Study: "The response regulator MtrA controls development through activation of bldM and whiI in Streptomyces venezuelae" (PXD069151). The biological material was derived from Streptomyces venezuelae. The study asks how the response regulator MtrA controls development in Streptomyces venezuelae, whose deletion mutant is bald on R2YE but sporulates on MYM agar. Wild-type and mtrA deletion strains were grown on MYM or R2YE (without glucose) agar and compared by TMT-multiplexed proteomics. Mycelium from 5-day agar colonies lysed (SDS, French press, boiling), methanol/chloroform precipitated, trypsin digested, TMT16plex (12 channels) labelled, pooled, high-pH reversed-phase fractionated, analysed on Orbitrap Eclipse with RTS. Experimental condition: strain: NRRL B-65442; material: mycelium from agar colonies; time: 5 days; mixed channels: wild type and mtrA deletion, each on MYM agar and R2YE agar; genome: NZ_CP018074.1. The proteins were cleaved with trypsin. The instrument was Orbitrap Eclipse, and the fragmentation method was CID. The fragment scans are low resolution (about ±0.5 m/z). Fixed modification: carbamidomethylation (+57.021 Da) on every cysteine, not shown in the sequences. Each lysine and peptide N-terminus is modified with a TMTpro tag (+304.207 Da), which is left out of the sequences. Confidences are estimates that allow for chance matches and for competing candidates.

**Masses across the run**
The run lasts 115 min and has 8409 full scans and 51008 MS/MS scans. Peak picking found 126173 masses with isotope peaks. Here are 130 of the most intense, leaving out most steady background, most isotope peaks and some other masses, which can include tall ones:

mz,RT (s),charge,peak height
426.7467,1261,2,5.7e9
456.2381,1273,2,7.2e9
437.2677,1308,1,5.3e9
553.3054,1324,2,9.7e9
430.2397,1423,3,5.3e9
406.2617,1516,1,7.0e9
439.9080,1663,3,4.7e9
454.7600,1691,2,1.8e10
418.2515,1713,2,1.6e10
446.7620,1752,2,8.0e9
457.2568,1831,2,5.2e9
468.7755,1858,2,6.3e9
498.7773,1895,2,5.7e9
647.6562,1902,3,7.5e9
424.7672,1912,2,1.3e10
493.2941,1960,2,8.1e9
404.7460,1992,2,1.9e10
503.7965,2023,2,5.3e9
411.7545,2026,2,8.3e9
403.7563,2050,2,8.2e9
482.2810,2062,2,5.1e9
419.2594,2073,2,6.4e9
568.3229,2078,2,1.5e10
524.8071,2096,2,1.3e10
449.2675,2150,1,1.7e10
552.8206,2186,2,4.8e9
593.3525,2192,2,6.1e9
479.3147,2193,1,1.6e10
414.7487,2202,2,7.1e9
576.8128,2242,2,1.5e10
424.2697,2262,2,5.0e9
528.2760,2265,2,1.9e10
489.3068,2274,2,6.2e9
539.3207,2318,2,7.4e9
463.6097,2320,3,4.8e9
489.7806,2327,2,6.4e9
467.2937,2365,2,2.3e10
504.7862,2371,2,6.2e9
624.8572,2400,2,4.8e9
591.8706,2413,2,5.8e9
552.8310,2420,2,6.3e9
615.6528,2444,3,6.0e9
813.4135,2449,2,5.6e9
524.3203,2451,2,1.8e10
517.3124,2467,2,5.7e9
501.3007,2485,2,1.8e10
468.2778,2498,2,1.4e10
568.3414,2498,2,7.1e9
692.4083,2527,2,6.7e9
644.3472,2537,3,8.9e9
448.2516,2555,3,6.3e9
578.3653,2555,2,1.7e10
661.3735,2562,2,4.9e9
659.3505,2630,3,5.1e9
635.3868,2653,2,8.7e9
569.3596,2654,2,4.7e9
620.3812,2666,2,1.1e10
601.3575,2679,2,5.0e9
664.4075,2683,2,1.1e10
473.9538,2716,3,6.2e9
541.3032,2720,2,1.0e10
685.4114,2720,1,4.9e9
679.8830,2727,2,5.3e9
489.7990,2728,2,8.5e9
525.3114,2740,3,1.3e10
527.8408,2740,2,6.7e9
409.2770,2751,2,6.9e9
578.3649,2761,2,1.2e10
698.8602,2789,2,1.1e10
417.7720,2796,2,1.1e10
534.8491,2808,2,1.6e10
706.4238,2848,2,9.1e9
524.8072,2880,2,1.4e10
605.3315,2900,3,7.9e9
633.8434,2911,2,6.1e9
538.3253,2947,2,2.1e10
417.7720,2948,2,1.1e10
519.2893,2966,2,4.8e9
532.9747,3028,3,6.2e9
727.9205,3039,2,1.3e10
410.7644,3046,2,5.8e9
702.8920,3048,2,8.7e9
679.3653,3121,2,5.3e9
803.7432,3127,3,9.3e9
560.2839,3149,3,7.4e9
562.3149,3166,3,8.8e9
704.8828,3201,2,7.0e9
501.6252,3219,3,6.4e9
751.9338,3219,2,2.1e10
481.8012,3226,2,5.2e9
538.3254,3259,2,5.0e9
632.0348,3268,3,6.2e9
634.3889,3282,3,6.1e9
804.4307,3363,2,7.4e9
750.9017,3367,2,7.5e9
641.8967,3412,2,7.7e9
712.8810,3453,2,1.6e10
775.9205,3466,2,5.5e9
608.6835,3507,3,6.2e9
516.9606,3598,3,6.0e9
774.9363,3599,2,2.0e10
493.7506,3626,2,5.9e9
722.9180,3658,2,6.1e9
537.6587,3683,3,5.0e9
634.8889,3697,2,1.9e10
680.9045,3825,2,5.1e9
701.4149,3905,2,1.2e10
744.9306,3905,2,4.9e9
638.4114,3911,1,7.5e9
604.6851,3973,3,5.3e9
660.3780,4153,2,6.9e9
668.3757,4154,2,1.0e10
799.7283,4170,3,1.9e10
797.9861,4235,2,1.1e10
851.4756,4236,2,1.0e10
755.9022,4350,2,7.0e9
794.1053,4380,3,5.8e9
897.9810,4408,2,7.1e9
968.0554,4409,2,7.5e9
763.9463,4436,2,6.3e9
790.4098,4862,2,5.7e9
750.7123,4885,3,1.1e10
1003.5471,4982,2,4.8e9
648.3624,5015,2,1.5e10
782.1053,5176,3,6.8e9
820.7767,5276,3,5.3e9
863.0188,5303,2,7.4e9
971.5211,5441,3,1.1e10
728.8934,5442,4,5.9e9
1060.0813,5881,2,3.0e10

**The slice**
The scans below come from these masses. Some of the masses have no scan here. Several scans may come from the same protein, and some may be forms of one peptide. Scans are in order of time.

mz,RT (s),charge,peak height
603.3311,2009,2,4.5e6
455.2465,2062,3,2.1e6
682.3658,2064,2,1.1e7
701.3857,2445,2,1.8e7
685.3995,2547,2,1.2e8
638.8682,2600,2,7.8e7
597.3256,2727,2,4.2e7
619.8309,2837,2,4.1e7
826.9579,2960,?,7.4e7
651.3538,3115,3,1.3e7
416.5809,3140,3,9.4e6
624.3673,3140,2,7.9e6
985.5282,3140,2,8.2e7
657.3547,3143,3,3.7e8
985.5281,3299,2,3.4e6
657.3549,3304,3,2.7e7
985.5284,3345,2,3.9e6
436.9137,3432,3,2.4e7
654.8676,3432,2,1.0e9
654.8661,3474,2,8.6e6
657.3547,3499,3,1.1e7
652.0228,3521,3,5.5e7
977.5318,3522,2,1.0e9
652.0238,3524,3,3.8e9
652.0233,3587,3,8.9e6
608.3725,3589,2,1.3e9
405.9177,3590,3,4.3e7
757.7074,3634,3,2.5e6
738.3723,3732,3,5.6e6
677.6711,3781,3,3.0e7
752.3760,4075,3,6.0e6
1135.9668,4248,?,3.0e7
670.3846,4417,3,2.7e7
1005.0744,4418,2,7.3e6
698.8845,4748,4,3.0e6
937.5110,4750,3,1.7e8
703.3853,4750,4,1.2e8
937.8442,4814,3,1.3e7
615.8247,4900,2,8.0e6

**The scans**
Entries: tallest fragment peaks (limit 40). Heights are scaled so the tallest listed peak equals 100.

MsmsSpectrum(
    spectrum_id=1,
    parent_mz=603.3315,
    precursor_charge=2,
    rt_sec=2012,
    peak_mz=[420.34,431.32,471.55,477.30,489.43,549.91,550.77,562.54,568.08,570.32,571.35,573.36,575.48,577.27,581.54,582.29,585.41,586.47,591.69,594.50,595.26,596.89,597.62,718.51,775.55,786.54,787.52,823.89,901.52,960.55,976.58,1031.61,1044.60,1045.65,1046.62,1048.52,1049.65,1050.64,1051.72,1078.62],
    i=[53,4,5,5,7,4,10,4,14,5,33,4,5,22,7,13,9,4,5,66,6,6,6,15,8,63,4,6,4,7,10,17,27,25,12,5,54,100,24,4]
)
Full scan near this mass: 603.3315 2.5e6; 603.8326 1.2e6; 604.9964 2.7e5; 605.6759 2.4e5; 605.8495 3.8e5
Best match: DGQLGGQAR (prob. 99%)
Peak identities:
b1 420.34
y4 431.32
b2 477.30
a3 577.27
p-H2O(2+) 594.50
b4 718.51
b5 775.55
y8 786.54
y8 isotope 787.52
b7 960.55
b8 1031.61

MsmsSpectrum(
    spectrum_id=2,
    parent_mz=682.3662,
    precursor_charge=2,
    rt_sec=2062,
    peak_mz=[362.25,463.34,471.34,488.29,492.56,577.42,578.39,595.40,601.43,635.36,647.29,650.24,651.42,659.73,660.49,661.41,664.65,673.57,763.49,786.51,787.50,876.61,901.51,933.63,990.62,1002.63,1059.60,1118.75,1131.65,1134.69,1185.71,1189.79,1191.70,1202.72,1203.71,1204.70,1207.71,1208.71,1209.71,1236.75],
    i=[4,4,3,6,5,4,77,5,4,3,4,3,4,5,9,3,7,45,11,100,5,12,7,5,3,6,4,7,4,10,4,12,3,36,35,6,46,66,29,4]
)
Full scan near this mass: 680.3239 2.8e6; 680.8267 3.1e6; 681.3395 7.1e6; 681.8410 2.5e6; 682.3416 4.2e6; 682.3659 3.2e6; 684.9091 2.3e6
Relative to scan 1, the neutral mass is about 158.07 Da heavier. The peaks in common include scan 1's y8. Shifted by that mass: that scan's b1 to 578.39 (b3 here), b2 to 635.36 (b4 here), b4 to 876.61 (b6 here), b5 to 933.63 (b7 here), b7 to 1118.75 (b9 here).
Best match: GTDGQLGGQAR (prob. 99%)
Peak identities:
b1 362.25
b2 463.34
y5-NH3 471.34
y5 488.29
b3 578.39
y6 601.43
b4 635.36
p-H2O(2+) 673.57
b5 763.49
y8 786.51
y8 isotope 787.50
b6 876.61
y9 901.51
b7 933.63
b8 990.62
y10 1002.63
b9 1118.75
b10 1189.79

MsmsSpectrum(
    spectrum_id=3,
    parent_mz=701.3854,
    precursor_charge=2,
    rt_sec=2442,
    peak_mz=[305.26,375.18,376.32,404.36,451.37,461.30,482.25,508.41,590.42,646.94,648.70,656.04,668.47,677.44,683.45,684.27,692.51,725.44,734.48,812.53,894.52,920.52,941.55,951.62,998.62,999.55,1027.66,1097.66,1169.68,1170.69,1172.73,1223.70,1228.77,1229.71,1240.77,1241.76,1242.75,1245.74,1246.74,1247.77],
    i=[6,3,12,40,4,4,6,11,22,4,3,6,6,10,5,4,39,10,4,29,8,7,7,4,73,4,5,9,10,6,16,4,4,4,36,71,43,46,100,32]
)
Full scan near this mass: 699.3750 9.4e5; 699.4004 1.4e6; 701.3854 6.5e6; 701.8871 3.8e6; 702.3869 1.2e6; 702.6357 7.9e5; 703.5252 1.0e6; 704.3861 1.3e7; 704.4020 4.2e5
Best match: VGESGCGK (prob. 99%)
Peak identities:
a1 376.32
b1 404.36
y1 451.37
b2 461.30
y2 508.41
b3 590.42
y3 668.47
b4 677.44
p-H2O(2+) 692.51
y4 725.44
b5 734.48
y5 812.53
b6 894.52
y6 941.55
b7 951.62
y7 998.62
y7 isotope 999.55

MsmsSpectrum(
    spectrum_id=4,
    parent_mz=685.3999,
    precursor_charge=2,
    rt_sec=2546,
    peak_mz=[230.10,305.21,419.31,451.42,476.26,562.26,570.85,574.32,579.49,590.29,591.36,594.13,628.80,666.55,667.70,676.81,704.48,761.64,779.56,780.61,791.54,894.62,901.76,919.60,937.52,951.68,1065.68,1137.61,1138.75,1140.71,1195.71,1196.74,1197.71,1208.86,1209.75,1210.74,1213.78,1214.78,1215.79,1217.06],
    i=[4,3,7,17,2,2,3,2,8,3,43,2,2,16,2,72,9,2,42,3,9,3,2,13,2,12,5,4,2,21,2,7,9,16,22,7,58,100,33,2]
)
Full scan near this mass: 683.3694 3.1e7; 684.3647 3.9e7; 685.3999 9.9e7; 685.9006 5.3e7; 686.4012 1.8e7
Best match: NGDLSQK (prob. 99%)
Peak identities:
b1 419.31
y1 451.42
b3-NH3 574.32
y2 579.49
b3 591.36
y3 666.55
y3 isotope 667.70
p-H2O(2+) 676.81
b4 704.48
y4-H2O 761.64
y4 779.56
y4 isotope 780.61
b5 791.54
y5 894.62
b6 919.60
y6 951.68

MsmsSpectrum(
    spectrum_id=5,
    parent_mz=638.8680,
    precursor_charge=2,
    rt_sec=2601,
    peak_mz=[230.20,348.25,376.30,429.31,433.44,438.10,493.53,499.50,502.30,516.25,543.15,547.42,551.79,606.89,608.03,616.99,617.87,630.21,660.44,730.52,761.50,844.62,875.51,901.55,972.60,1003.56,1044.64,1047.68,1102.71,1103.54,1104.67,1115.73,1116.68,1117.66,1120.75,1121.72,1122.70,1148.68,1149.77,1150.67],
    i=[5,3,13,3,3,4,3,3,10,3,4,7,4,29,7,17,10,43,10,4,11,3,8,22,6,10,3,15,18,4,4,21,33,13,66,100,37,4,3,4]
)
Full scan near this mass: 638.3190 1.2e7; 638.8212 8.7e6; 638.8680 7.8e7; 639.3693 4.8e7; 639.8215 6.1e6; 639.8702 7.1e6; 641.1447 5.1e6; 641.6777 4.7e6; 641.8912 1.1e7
Best match: AGNLTNQVR (prob. 99%)
Peak identities:
a1 348.25
b1 376.30
b2 433.44
y4 516.25
b3 547.42
p-H2O(2+) 630.21
b4 660.44
y6 730.52
b5 761.50
y7 844.62
b6 875.51
y8 901.55
b7 1003.56
b8 1102.71
b8 isotope 1103.54

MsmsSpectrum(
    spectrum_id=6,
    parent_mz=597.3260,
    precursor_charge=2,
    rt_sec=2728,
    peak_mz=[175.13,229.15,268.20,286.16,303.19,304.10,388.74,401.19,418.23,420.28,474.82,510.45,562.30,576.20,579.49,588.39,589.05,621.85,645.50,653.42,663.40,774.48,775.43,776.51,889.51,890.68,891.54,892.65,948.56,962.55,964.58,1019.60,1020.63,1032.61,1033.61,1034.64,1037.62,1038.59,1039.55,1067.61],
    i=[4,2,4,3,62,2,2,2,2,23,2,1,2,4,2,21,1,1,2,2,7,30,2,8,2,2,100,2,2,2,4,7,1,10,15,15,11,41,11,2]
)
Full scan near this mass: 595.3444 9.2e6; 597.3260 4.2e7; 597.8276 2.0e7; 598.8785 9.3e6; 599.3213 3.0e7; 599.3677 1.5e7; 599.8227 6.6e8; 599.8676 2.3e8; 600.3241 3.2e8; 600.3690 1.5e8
Best match: DGSVLDGAR (prob. 99%)
Peak identities:
y1 175.13
y3-NH3 286.16
y3 303.19
y4-NH3 401.19
y4 418.23
b1 420.28
p-H2O(2+) 588.39
b4-H2O 645.50
b4 663.40
y8 774.48
y8 isotope 775.43
b5 776.51
b6 891.54
b6 isotope 892.65
b7 948.56
b8 1019.60
b8 isotope 1020.63

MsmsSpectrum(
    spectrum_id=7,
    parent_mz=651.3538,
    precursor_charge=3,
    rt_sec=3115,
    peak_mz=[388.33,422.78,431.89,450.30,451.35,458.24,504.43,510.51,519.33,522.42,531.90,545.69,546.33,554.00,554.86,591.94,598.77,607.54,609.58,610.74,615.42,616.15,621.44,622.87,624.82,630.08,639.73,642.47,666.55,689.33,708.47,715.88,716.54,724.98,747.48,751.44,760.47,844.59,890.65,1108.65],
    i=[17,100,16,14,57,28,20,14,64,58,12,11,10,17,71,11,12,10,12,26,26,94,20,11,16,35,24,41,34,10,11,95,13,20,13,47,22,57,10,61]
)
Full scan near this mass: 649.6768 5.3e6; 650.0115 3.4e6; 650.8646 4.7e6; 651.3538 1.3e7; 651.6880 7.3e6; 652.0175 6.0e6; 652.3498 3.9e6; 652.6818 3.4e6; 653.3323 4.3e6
Best match: LTGNAEM[+15.9949]APGD[-18.0106]AAK (prob. 65%)
Peak identities:
y6(2+) 422.78
y1 451.35
y7(2+) 458.24
y2-H2O 504.43
b7-H2O(2+) 510.51
b7(2+) or b2 519.33
y2 522.42
y8(2+) 531.90
b8(2+) 554.86
b10-H2O(2+) or y10-H2O(2+) 622.87
y11(2+) 689.33
y12-H2O(2+) 708.47
b12(2+) 715.88
y5 747.48
b13(2+) 751.44
y6 844.59
b6 890.65
b8 1108.65

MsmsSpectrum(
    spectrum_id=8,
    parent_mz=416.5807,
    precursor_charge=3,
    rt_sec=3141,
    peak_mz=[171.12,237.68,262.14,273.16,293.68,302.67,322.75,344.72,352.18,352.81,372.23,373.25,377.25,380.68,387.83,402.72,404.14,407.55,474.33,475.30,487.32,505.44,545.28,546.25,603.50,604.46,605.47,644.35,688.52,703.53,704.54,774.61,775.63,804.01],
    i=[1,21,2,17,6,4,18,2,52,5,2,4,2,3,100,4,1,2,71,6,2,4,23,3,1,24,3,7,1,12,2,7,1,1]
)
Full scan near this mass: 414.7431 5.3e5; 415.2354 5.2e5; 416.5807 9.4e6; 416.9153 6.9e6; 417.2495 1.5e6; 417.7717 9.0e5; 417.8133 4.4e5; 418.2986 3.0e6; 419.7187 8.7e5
Best match: VTVVAPDSR (prob. 99%)
Peak identities:
y4(2+) 237.68
y5(2+) 273.16
y6(2+) 322.75
b4(2+) 352.18
y3 377.25
b5(2+) 387.83
y4 474.33
y4 isotope 475.30
b2 505.44
y5 545.28
y5 isotope 546.25
b3 604.46
b3 isotope 605.47
y6 644.35
b4 703.53
b4 isotope 704.54
b5 774.61
b5 isotope 775.63

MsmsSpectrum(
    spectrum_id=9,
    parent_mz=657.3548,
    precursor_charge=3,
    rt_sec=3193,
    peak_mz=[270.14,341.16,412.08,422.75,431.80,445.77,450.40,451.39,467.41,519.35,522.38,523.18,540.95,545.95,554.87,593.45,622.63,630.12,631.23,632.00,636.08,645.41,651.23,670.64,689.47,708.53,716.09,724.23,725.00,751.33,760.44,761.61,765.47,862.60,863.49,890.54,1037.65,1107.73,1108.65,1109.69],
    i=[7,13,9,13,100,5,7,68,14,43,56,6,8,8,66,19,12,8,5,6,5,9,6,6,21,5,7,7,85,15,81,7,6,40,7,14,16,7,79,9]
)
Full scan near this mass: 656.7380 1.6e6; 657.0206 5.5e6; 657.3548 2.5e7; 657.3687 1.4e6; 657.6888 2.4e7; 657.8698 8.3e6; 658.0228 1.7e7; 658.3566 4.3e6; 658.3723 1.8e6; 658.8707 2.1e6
Best match: LTGNAEM[+15.9949]APGDAAK (prob. 99%)
Peak identities:
y6(2+) 431.80
b6(2+) 445.77
y1 451.39
y7(2+) 467.41
b7(2+) or b2 519.35
y2 522.38
y8(2+) 540.95
b8-H2O(2+) 545.95
b8(2+) 554.87
y3 593.45
y4 708.53
b12-H2O(2+) 716.09
b12(2+) 725.00
b13-H2O(2+) 751.33
b13(2+) 760.44
y5 765.47
y6 862.60
y6 isotope 863.49
b6 890.54
b7 1037.65
b8 1108.65
b8 isotope 1109.69

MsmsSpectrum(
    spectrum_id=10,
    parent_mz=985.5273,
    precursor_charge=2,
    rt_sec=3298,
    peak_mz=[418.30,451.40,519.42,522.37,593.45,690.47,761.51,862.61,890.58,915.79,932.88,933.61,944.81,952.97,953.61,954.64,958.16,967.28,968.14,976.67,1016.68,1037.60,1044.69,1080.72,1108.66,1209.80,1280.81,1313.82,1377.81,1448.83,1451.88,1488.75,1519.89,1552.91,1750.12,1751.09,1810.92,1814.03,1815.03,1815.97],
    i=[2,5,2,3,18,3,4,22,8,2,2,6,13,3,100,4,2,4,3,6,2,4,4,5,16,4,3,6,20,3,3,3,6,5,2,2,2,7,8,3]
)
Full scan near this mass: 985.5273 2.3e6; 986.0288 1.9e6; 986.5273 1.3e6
Same neutral mass as scan 9, at another charge, but 2 min later. Recurring here: that scan's b6, b7, b8, y1, y2, y3 and y6.
Best match: LTGNAEM[+15.9949]APGDAAK (prob. 99%)
Peak identities:
b1 418.30
y1 451.40
b2 519.42
y2 522.37
y3 593.45
b5 761.51
y6 862.61
b6 890.58
y7 933.61
p-H2O(2+) 976.67
b7 1037.60
b8 1108.66
y9 1209.80
y10 1280.81
b11 1377.81
b12 1448.83
y12 1451.88
b13 1519.89
y13 1552.91

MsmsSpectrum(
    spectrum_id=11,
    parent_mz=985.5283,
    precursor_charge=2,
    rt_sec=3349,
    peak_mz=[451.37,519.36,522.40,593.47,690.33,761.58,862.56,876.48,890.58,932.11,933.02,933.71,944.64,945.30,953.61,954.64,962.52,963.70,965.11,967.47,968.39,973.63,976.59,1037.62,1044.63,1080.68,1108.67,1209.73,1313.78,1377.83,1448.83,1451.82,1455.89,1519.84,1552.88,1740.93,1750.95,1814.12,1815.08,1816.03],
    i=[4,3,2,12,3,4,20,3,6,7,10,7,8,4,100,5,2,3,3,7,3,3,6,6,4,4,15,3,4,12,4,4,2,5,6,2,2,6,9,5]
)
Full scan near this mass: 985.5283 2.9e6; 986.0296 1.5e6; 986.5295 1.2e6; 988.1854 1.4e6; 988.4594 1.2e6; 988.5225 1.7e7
The same neutral mass as scan 9, at another charge, but 3 min later. Recurring here: scan 9's b6, b7, b8, y1, y2, y3 and y6.
Best match: LTGNAEM[+15.9949]APGDAAK (prob. 99%)
Peak identities:
y1 451.37
b2 519.36
y2 522.40
y3 593.47
b5 761.58
y6 862.56
b6 890.58
y7 933.71
p-H2O(2+) 976.59
b7 1037.62
b8 1108.67
y9 1209.73
b11 1377.83
b12 1448.83
y12 1451.82
b13 1519.84
y13 1552.88

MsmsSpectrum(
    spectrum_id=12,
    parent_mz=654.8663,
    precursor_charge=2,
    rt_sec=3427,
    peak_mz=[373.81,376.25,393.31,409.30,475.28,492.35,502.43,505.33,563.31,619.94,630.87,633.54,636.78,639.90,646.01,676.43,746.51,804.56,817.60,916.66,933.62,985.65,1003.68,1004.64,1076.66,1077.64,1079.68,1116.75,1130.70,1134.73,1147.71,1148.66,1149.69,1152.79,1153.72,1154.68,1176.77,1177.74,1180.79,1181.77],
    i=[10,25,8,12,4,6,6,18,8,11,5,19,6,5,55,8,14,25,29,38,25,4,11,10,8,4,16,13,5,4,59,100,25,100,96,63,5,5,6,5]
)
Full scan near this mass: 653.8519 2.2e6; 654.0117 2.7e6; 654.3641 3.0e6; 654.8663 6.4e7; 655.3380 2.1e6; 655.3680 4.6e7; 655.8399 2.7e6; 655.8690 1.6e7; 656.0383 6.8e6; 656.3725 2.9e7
Best match: AEQLAVSMR (prob. 99%)
Peak identities:
y3-NH3 or b1 376.25
y3 393.31
y4-NH3 475.28
y4 492.35
b2 505.33
y5 563.31
b3 633.54
p-H2O(2+) 646.01
y6 676.43
b4 746.51
y7 804.56
b5 817.60
b6 916.66
y8 933.62
b7-H2O 985.65
b7 1003.68
b8-H2O 1116.75
b8 1134.73

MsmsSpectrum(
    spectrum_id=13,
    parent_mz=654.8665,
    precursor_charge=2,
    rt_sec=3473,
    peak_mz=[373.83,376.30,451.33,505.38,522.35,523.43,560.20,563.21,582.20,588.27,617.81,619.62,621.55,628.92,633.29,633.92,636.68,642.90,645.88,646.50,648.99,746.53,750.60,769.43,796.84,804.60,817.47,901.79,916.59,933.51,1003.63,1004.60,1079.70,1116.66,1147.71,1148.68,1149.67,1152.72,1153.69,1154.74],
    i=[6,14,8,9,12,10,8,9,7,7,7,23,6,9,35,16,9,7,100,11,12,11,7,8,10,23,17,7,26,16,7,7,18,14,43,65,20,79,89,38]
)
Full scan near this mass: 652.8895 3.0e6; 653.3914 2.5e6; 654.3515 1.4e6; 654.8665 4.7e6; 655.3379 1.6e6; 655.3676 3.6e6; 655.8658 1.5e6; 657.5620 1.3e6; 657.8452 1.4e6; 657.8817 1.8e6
Same precursor as scan 12. Recurring here: that scan's b3, b4, b5, b6, b7, y5, y7 and y8.
Best match: AEQLAVSMR (prob. 99%)
Peak identities:
b1 376.30
b2 505.38
y5 563.21
b3 633.29
p-H2O(2+) 645.88
b4 746.53
y7 804.60
b5 817.47
b6 916.59
y8 933.51
b7 1003.63
b8-H2O 1116.66

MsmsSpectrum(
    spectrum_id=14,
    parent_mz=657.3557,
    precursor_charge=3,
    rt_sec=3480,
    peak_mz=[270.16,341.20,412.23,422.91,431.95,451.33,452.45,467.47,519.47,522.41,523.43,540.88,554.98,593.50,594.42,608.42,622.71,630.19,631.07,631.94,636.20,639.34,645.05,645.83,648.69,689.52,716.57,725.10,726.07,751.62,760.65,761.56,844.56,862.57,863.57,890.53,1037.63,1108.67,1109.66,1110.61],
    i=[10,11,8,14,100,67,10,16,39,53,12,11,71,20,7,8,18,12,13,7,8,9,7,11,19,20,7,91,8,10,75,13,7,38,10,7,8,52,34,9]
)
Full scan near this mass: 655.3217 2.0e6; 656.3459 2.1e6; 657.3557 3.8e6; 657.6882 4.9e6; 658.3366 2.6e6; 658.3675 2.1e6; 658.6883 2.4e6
The same precursor as scan 9, but 5 min later. The peaks in common include scan 9's b13(2+), y1, y2, y3, y6, y6(2+), y7(2+) and y8(2+).
Best match: LTGNAEM[+15.9949]APGDAAK (prob. 99%)
Peak identities:
y6(2+) 431.95
y1 451.33
y1 isotope 452.45
y7(2+) 467.47
b2 or b7(2+) 519.47
y2 522.41
y2 isotope 523.43
y8(2+) 540.88
b8(2+) 554.98
y3 593.50
b12(2+) 725.10
b13-H2O(2+) 751.62
b13(2+) 760.65
y6-H2O 844.56
y6 862.57
y6 isotope 863.57
b6 890.53
b7 1037.63
b8 1108.67
b8 isotope 1109.66

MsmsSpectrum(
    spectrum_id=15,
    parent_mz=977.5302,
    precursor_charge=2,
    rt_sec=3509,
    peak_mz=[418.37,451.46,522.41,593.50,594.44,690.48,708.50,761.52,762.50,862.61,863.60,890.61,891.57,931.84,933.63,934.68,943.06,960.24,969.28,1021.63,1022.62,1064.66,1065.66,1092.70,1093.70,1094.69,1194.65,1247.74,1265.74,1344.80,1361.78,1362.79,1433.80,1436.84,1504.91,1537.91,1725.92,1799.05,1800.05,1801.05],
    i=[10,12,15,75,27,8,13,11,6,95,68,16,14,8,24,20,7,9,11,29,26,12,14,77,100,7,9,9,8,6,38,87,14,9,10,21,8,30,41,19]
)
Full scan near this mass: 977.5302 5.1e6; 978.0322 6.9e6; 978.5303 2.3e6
Against scan 10, this peptide measures about 15.99 Da lighter. The peaks in common include that scan's b1, b5, b6, y1, y2, y3, y6 and y7. Moved by the same mass: scan 10's b7 to 1021.63, b8 to 1092.70, b11 to 1361.78.
Best match: LTGNAEMAPGDAAK (prob. 99%)
Peak identities:
b1 418.37
y1 451.46
y2 522.41
y3 593.50
y3 isotope 594.44
y4 708.50
b5 761.52
b5 isotope 762.50
y6 862.61
y6 isotope 863.60
b6 890.61
y7 933.63
b7 1021.63
y8 1064.66
b8 1092.70
y10-NH3 1247.74
b11-NH3 1344.80
b11 1361.78

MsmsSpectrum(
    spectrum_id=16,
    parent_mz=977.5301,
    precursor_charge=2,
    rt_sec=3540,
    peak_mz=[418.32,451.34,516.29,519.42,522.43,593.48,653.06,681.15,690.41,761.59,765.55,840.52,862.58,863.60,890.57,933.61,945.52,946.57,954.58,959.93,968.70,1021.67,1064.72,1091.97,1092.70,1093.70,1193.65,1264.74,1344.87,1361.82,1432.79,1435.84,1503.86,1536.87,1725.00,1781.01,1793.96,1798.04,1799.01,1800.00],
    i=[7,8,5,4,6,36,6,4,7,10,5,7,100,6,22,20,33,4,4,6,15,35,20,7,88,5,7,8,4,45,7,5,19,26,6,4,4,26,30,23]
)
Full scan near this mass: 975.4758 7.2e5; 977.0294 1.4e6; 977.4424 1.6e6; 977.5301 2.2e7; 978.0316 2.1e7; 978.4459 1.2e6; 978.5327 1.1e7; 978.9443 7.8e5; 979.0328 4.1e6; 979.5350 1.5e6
The same precursor as scan 15. Recurring here: scan 15's b8, b11, y1, y2, y3, y6, y7 and y8.
Best match: LTGNAEMAPGDAAK (prob. 99%)
Peak identities:
b1 418.32
y1 451.34
b2 519.42
y2 522.43
y3 593.48
y11-H2O(2+) 681.15
b5 761.59
y5 765.55
y6 862.58
y6 isotope 863.60
b6 890.57
y7 933.61
p-H2O(2+) 968.70
b7 1021.67
y8 1064.72
b8 1092.70
b8 isotope 1093.70
y9 1193.65
y10 1264.74
b11-NH3 1344.87
b11 1361.82
b12 1432.79
y12 1435.84
b13 1503.86
y13 1536.87

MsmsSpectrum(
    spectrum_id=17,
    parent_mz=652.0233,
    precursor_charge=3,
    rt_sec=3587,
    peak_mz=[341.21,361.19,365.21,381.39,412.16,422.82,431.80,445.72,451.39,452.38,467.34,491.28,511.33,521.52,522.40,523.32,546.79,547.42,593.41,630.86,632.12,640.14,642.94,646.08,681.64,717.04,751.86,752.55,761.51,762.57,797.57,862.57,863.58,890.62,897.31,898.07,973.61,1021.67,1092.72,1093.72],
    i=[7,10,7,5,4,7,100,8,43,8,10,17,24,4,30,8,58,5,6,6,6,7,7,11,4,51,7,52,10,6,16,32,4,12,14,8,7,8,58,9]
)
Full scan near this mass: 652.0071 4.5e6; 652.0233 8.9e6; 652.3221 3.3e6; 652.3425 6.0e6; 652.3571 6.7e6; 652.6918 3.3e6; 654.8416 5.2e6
Same neutral mass as scan 15, in a different charge state. Recurring here: that scan's b5, b6, b7, b8, y1, y2, y3 and y6.
Best match: LTGNAEMAPGDAAK (prob. 99%)
Peak identities:
y6(2+) 431.80
y1 451.39
y1 isotope 452.38
y7(2+) 467.34
b7(2+) 511.33
y2 522.40
y2 isotope 523.32
b8(2+) 546.79
y3 593.41
p-H2O(3+) 646.08
b12(2+) 717.04
b13(2+) 752.55
b5 761.51
b5 isotope 762.57
y6 862.57
y6 isotope 863.58
b6 890.62
b7 1021.67
b8 1092.72
b8 isotope 1093.72

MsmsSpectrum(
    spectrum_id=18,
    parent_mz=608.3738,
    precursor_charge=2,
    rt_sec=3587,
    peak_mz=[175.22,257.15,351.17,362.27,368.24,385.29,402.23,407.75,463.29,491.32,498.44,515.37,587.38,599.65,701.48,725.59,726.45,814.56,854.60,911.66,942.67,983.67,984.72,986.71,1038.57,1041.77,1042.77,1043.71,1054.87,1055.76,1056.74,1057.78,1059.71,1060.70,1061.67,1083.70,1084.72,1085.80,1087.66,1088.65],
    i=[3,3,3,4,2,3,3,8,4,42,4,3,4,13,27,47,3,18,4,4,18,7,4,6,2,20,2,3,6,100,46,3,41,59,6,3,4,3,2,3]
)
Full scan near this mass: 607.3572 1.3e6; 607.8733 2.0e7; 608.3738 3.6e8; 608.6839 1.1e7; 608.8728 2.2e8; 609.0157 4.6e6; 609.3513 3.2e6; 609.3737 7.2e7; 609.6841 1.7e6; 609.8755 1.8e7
Best match: GEPILQVR (prob. 99%)
Peak identities:
y1 175.22
y2-NH3 257.15
b1 362.27
y3-NH3 385.29
y3 402.23
a2 463.29
b2 491.32
y4-NH3 498.44
y4 515.37
p-H2O(2+) 599.65
b4 701.48
y6 725.59
y6 isotope 726.45
b5 814.56
y7 854.60
b6 942.67
b7 1041.77
b7 isotope 1042.77

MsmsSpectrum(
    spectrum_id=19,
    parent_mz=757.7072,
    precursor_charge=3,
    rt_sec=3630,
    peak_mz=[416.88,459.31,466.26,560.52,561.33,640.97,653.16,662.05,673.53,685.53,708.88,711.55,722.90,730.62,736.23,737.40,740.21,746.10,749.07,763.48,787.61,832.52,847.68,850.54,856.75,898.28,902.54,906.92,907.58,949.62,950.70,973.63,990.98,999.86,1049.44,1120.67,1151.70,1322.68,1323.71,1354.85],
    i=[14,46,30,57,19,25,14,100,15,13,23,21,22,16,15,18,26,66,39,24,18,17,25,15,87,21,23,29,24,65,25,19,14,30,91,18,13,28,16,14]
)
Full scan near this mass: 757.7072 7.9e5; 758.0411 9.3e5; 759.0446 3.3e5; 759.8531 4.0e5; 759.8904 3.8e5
Best match: DLTESVN[+0.9840]SM[+15.9949]ADNLTGQVR (prob. 95%)
Peak identities:
y4 459.31
y5 560.52
y5 isotope 561.33
b9-H2O(2+) 640.97
y12(2+) 662.05
y6 673.53
b10(2+) 685.53
y13(2+) 711.55
y14-H2O(2+) 746.10
b4 763.48
y7 787.61
b5-H2O 832.52
b13-H2O(2+) 847.68
b5 850.54
b13(2+) 856.75
y8 902.54
b14(2+) 906.92
b6 949.62
b6 isotope 950.70
y9 973.63
b16(2+) 999.86
b17(2+) 1049.44
y10 1120.67
b8 1151.70
y12 1322.68
y12 isotope 1323.71

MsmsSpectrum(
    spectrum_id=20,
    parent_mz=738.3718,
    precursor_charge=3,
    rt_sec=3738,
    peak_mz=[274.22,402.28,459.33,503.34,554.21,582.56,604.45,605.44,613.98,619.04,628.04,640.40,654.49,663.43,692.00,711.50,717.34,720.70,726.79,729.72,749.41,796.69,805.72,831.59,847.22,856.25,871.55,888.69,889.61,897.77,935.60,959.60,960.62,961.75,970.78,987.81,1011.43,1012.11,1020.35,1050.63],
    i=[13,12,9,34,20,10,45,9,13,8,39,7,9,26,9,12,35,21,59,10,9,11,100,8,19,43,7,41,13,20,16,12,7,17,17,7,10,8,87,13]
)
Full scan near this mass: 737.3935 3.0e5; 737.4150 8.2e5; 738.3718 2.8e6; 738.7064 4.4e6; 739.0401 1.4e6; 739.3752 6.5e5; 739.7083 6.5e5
Best match: DLTDSVN[+0.9840]GM[+15.9949]AGNLTTQVR (prob. 98%)
Peak identities:
y2 274.22
y3 402.28
y4 503.34
y10(2+) or b8(2+) 554.21
y11(2+) 582.56
y5 604.45
y5 isotope 605.44
b9-H2O(2+) 619.04
b9(2+) 628.04
b10-H2O(2+) 654.49
b10(2+) 663.43
b11(2+) 692.00
y6 717.34
b13-H2O(2+) 796.69
b13(2+) 805.72
y7 831.59
b14-H2O(2+) 847.22
b14(2+) 856.25
y8-NH3 871.55
y8 888.69
y8 isotope 889.61
y17(2+) or b15-H2O(2+) 897.77
b6 935.60
y9 959.60
y9 isotope 960.62
b16-H2O(2+) 961.75
b16(2+) 970.78
b17(2+) 1020.35
b7 1050.63

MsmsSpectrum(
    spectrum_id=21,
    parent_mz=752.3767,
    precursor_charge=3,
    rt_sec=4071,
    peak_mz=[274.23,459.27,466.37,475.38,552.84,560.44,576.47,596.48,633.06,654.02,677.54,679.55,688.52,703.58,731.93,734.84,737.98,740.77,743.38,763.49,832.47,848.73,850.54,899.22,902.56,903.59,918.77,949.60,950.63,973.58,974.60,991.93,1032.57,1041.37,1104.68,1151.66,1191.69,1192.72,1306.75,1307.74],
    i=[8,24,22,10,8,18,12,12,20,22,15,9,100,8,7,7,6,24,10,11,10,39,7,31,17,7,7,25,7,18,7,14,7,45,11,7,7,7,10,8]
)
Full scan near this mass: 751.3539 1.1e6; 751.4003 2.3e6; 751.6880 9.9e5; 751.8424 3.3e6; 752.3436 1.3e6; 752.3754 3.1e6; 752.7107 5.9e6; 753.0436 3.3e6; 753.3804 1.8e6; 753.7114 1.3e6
Compared with scan 19, this peptide measures about 15.99 Da lighter. Shared peaks include that scan's b4, b5, b6, b8, y4, y5, y8 and y9. Moved by the same mass, divided by the ion's charge: that scan's b10(2+) to 677.54, b13(2+) to 848.73, b14(2+) to 899.22, b16(2+) to 991.93, b17(2+) to 1041.37.
Best match: DLTESVN[+0.9840]SMADNLTGQVR (prob. 95%)
Peak identities:
y2 274.23
y4 459.27
b6(2+) 475.38
y10(2+) 552.84
y5 560.44
b8(2+) 576.47
y11(2+) 596.48
b9-H2O(2+) 633.06
y12(2+) 654.02
b10(2+) 677.54
y13(2+) 703.58
b11(2+) 734.84
y14-H2O(2+) 737.98
b4 763.49
b5-H2O 832.47
b13(2+) 848.73
b5 850.54
b14(2+) 899.22
y8 902.56
y8 isotope 903.59
b6 949.60
b6 isotope 950.63
y9 973.58
y9 isotope 974.60
b16(2+) 991.93
b17(2+) 1041.37
y10 1104.68
b8 1151.66
y11 1191.69
y12 1306.75
y12 isotope 1307.74

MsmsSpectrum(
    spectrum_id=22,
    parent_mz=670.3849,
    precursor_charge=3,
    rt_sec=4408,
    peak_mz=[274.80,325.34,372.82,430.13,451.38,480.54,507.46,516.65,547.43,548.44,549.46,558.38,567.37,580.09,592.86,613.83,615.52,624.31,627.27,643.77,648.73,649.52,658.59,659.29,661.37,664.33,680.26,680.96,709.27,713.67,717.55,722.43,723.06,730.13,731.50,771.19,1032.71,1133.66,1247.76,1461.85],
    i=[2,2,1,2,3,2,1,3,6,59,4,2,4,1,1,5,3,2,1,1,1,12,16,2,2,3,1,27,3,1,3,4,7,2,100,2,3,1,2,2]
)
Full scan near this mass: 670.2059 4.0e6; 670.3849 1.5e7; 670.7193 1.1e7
Best match: LLADN[+0.9840]AETNLTPK (prob. 95%)
Peak identities:
y2(2+) 274.80
y1 451.38
y2 548.44
y2 isotope 549.46
b8-H2O(2+) 558.38
b8(2+) 567.37
b9-H2O(2+) 615.52
b9(2+) 624.31
y3 649.52
b10(2+) 680.96
b4 717.55
b11-H2O(2+) 722.43
b11(2+) 731.50
b7 1032.71
b8 1133.66
b9 1247.76
b11 1461.85

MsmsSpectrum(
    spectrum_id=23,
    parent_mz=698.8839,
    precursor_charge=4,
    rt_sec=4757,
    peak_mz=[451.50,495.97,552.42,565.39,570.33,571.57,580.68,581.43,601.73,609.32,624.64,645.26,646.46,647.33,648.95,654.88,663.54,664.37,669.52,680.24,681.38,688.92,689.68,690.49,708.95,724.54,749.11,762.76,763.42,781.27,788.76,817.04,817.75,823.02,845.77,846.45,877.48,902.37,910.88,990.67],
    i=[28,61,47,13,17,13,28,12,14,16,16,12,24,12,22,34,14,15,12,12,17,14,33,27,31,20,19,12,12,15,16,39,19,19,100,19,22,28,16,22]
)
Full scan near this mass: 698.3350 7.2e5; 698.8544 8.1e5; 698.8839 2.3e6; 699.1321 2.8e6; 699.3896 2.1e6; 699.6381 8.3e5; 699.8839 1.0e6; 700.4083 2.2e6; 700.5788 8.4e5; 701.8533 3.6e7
Best match: EVGTEGILGGQAEVQGVS[-18.0106]GTWK (prob. 20%); else EVGTEGILGGQAEVQGVSGT[-18.0106]WK (prob. 15%)
Localization is not certain.
Peak identities, assuming the first:
y1 451.50
b7(2+) 495.97
b8(2+) 552.42
y9(2+) 624.64
b12(2+) 708.95
y11(2+) 724.54
y12(2+) 788.76
y13(2+) 817.04
b14(2+) 823.02
y14(2+) 845.77
b6 877.48
y15(2+) 902.37
b7 990.67

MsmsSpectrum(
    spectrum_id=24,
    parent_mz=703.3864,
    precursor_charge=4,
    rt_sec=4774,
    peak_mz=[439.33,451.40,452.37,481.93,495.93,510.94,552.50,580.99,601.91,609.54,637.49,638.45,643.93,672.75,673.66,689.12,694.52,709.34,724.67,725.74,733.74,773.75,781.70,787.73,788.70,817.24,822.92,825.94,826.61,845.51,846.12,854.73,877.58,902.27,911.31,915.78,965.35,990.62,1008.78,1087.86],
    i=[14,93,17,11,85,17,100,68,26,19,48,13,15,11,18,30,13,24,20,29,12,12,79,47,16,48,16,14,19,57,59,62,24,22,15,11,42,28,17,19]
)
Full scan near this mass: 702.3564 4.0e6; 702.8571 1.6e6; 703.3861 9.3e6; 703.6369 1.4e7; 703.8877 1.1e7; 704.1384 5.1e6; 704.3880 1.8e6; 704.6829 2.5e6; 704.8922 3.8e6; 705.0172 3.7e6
Best match: EVGTEGILGGQAEVQGVSGTWK (prob. 90%)
Peak identities:
y1 451.40
y1 isotope 452.37
y2 637.49
y2 isotope 638.45
b11(2+) 673.66
b12(2+) 709.34
y11(2+) 733.74
b13(2+) 773.75
b14(2+) 822.92
y13(2+) 825.94
y14(2+) 854.73
b6 877.58
y15(2+) 911.31
b16(2+) 915.78
b17(2+) 965.35
b7 990.62
b18(2+) 1008.78
b20(2+) 1087.86

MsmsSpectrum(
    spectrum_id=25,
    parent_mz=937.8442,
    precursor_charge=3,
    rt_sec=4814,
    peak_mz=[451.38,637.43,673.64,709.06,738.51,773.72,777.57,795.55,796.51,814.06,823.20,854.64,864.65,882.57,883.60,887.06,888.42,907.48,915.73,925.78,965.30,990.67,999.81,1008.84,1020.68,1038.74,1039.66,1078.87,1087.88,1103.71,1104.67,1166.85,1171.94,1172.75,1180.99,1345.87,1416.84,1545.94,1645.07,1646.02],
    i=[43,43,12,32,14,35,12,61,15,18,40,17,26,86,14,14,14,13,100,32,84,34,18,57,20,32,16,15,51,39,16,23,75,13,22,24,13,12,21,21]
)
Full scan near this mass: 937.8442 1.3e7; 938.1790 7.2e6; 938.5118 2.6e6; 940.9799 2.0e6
Best match: EVGTEGILGGQAEVQGVSGTWK as its M+1 isotope (prob. 99%)
Peak identities:
y1 451.38
y2 637.43
b11(2+) 673.64
b12(2+) 709.06
y3 738.51
b13(2+) 773.72
y4-H2O 777.57
y4 795.55
y4 isotope 796.51
b14-H2O(2+) 814.06
b14(2+) 823.20
y14(2+) 854.64
y5-H2O 864.65
y5 882.57
y5 isotope 883.60
b15(2+) 887.06
b16(2+) 915.73
b17(2+) 965.30
b7 990.67
b18-H2O(2+) 999.81
b18(2+) 1008.84
y7-H2O 1020.68
y7 1038.74
y7 isotope 1039.66
b20-H2O(2+) 1078.87
b20(2+) 1087.88
b8 1103.71
b8 isotope 1104.67
y8 1166.85
b21-H2O(2+) 1171.94
b21(2+) 1180.99
b11 1345.87
b12 1416.84
b13 1545.94
b14 1645.07
b14 isotope 1646.02

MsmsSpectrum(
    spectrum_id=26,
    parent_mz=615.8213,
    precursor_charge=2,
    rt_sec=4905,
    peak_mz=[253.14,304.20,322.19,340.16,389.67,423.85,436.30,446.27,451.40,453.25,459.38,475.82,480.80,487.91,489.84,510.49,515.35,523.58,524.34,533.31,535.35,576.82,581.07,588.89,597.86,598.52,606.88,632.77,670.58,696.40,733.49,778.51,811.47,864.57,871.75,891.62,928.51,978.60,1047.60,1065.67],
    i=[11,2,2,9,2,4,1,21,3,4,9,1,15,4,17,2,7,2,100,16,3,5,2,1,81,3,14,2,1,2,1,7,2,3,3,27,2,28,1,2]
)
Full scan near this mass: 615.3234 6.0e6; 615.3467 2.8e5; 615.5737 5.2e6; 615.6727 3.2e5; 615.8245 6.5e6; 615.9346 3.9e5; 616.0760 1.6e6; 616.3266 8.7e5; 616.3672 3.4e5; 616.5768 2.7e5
Best match: MVDQLSSF (prob. 99%)
Peak identities:
y2 253.14
y3-H2O 322.19
y3 340.16
b1 436.30
y4 453.25
b2 535.35
p-H2O(2+) 606.88
y6 696.40
b4 778.51
b5 891.62
b6 978.60
b7-H2O 1047.60
b7 1065.67

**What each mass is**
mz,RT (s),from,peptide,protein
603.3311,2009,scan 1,DGQLGGQAR,Circadian input-output histidine kinase CikA (A0A5P2APJ1)
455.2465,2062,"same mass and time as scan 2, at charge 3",GTDGQLGGQAR,Circadian input-output histidine kinase CikA (A0A5P2APJ1)
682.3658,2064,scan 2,GTDGQLGGQAR,Circadian input-output histidine kinase CikA (A0A5P2APJ1)
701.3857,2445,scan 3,VGESGCGK,Peptide ABC transporter ATP-binding protein (A0A5P2BHS5)
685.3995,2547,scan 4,NGDLSQK,Circadian input-output histidine kinase CikA (A0A5P2APJ1)
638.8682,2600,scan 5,AGNLTNQVR,Circadian input-output histidine kinase CikA (A0A5P2APJ1)
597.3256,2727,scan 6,DGSVLDGAR,eccD
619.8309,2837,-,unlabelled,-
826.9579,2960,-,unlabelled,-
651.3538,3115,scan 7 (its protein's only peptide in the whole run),LTGNAEM[+15.9949]APGD[-18.0106]AAK (uncertain),"rpmI, if the peptide is right (rests on one peptide)"
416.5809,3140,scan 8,VTVVAPDSR,eccD
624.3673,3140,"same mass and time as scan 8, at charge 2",VTVVAPDSR,eccD
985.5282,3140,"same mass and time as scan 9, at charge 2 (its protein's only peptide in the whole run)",LTGNAEM[+15.9949]APGDAAK,rpmI (rests on one peptide)
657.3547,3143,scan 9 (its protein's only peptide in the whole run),LTGNAEM[+15.9949]APGDAAK,rpmI (rests on one peptide)
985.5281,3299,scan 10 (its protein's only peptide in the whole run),LTGNAEM[+15.9949]APGDAAK,rpmI (rests on one peptide)
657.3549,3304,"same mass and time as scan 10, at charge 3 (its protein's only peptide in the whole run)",LTGNAEM[+15.9949]APGDAAK,rpmI (rests on one peptide)
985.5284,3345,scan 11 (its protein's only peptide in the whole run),LTGNAEM[+15.9949]APGDAAK,rpmI (rests on one peptide)
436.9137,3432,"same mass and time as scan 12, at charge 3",AEQLAVSMR,Circadian input-output histidine kinase CikA (A0A5P2APJ1)
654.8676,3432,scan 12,AEQLAVSMR,Circadian input-output histidine kinase CikA (A0A5P2APJ1)
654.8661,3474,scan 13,AEQLAVSMR,Circadian input-output histidine kinase CikA (A0A5P2APJ1)
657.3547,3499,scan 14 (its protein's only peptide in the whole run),LTGNAEM[+15.9949]APGDAAK,rpmI (rests on one peptide)
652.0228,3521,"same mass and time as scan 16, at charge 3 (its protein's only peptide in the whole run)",LTGNAEMAPGDAAK,rpmI (rests on one peptide)
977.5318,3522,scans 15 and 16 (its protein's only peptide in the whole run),LTGNAEMAPGDAAK,rpmI (rests on one peptide)
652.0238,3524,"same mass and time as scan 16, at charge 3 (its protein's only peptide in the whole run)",LTGNAEMAPGDAAK,rpmI (rests on one peptide)
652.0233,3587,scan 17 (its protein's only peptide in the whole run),LTGNAEMAPGDAAK,rpmI (rests on one peptide)
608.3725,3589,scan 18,GEPILQVR,Peptide ABC transporter ATP-binding protein (A0A5P2BHS5)
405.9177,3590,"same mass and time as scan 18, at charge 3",GEPILQVR,Peptide ABC transporter ATP-binding protein (A0A5P2BHS5)
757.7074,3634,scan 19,DLTESVN[+0.9840]SM[+15.9949]ADNLTGQVR,Circadian input-output histidine kinase CikA (A0A5P2APJ1)
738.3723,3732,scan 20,DLTDSVN[+0.9840]GM[+15.9949]AGNLTTQVR,Circadian input-output histidine kinase CikA (A0A5P2APJ1)
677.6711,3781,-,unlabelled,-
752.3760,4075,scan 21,DLTESVN[+0.9840]SMADNLTGQVR,Circadian input-output histidine kinase CikA (A0A5P2APJ1)
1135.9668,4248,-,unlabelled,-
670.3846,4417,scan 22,LLADN[+0.9840]AETNLTPK,Circadian input-output histidine kinase CikA (A0A5P2APJ1)
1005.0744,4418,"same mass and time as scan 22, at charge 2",LLADN[+0.9840]AETNLTPK,Circadian input-output histidine kinase CikA (A0A5P2APJ1)
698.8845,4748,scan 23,EVGTEGILGGQAEVQGVS[-18.0106]GTWK (only a guess),"Circadian input-output histidine kinase CikA (A0A5P2APJ1), if the peptide is right"
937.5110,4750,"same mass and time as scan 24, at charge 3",EVGTEGILGGQAEVQGVSGTWK,Circadian input-output histidine kinase CikA (A0A5P2APJ1)
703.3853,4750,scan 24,EVGTEGILGGQAEVQGVSGTWK,Circadian input-output histidine kinase CikA (A0A5P2APJ1)
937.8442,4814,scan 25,EVGTEGILGGQAEVQGVSGTWK as its M+1 isotope,Circadian input-output histidine kinase CikA (A0A5P2APJ1)
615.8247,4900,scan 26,MVDQLSSF,Circadian input-output histidine kinase CikA (A0A5P2APJ1)

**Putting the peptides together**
- Scans 1, 2, 4, 5, 12, 13, 19, 20, 21, 22, 24, 25 and 26: 10 peptides of Circadian input-output histidine kinase CikA (DEJ46_10560, A0A5P2APJ1). These scans cover residues 237-244, 285-293, 304-310, 644-661, 714-735, 920-937, 992-1002, 1322-1330 and 1356-1368 of its 1800 residues. Scan 23 may belong here too.
- Scans 3 and 18: 2 peptides of Peptide ABC transporter ATP-binding protein (DEJ47_25120, A0A5P2BHS5). These scans cover residues 48-55 and 95-102 of its 388 residues.
- Scans 6 and 8: 2 peptides of Type VII secretion integral membrane protein EccD (eccD, A0A5P2CYI3). These scans cover residues 12-20 and 60-68 of its 500 residues.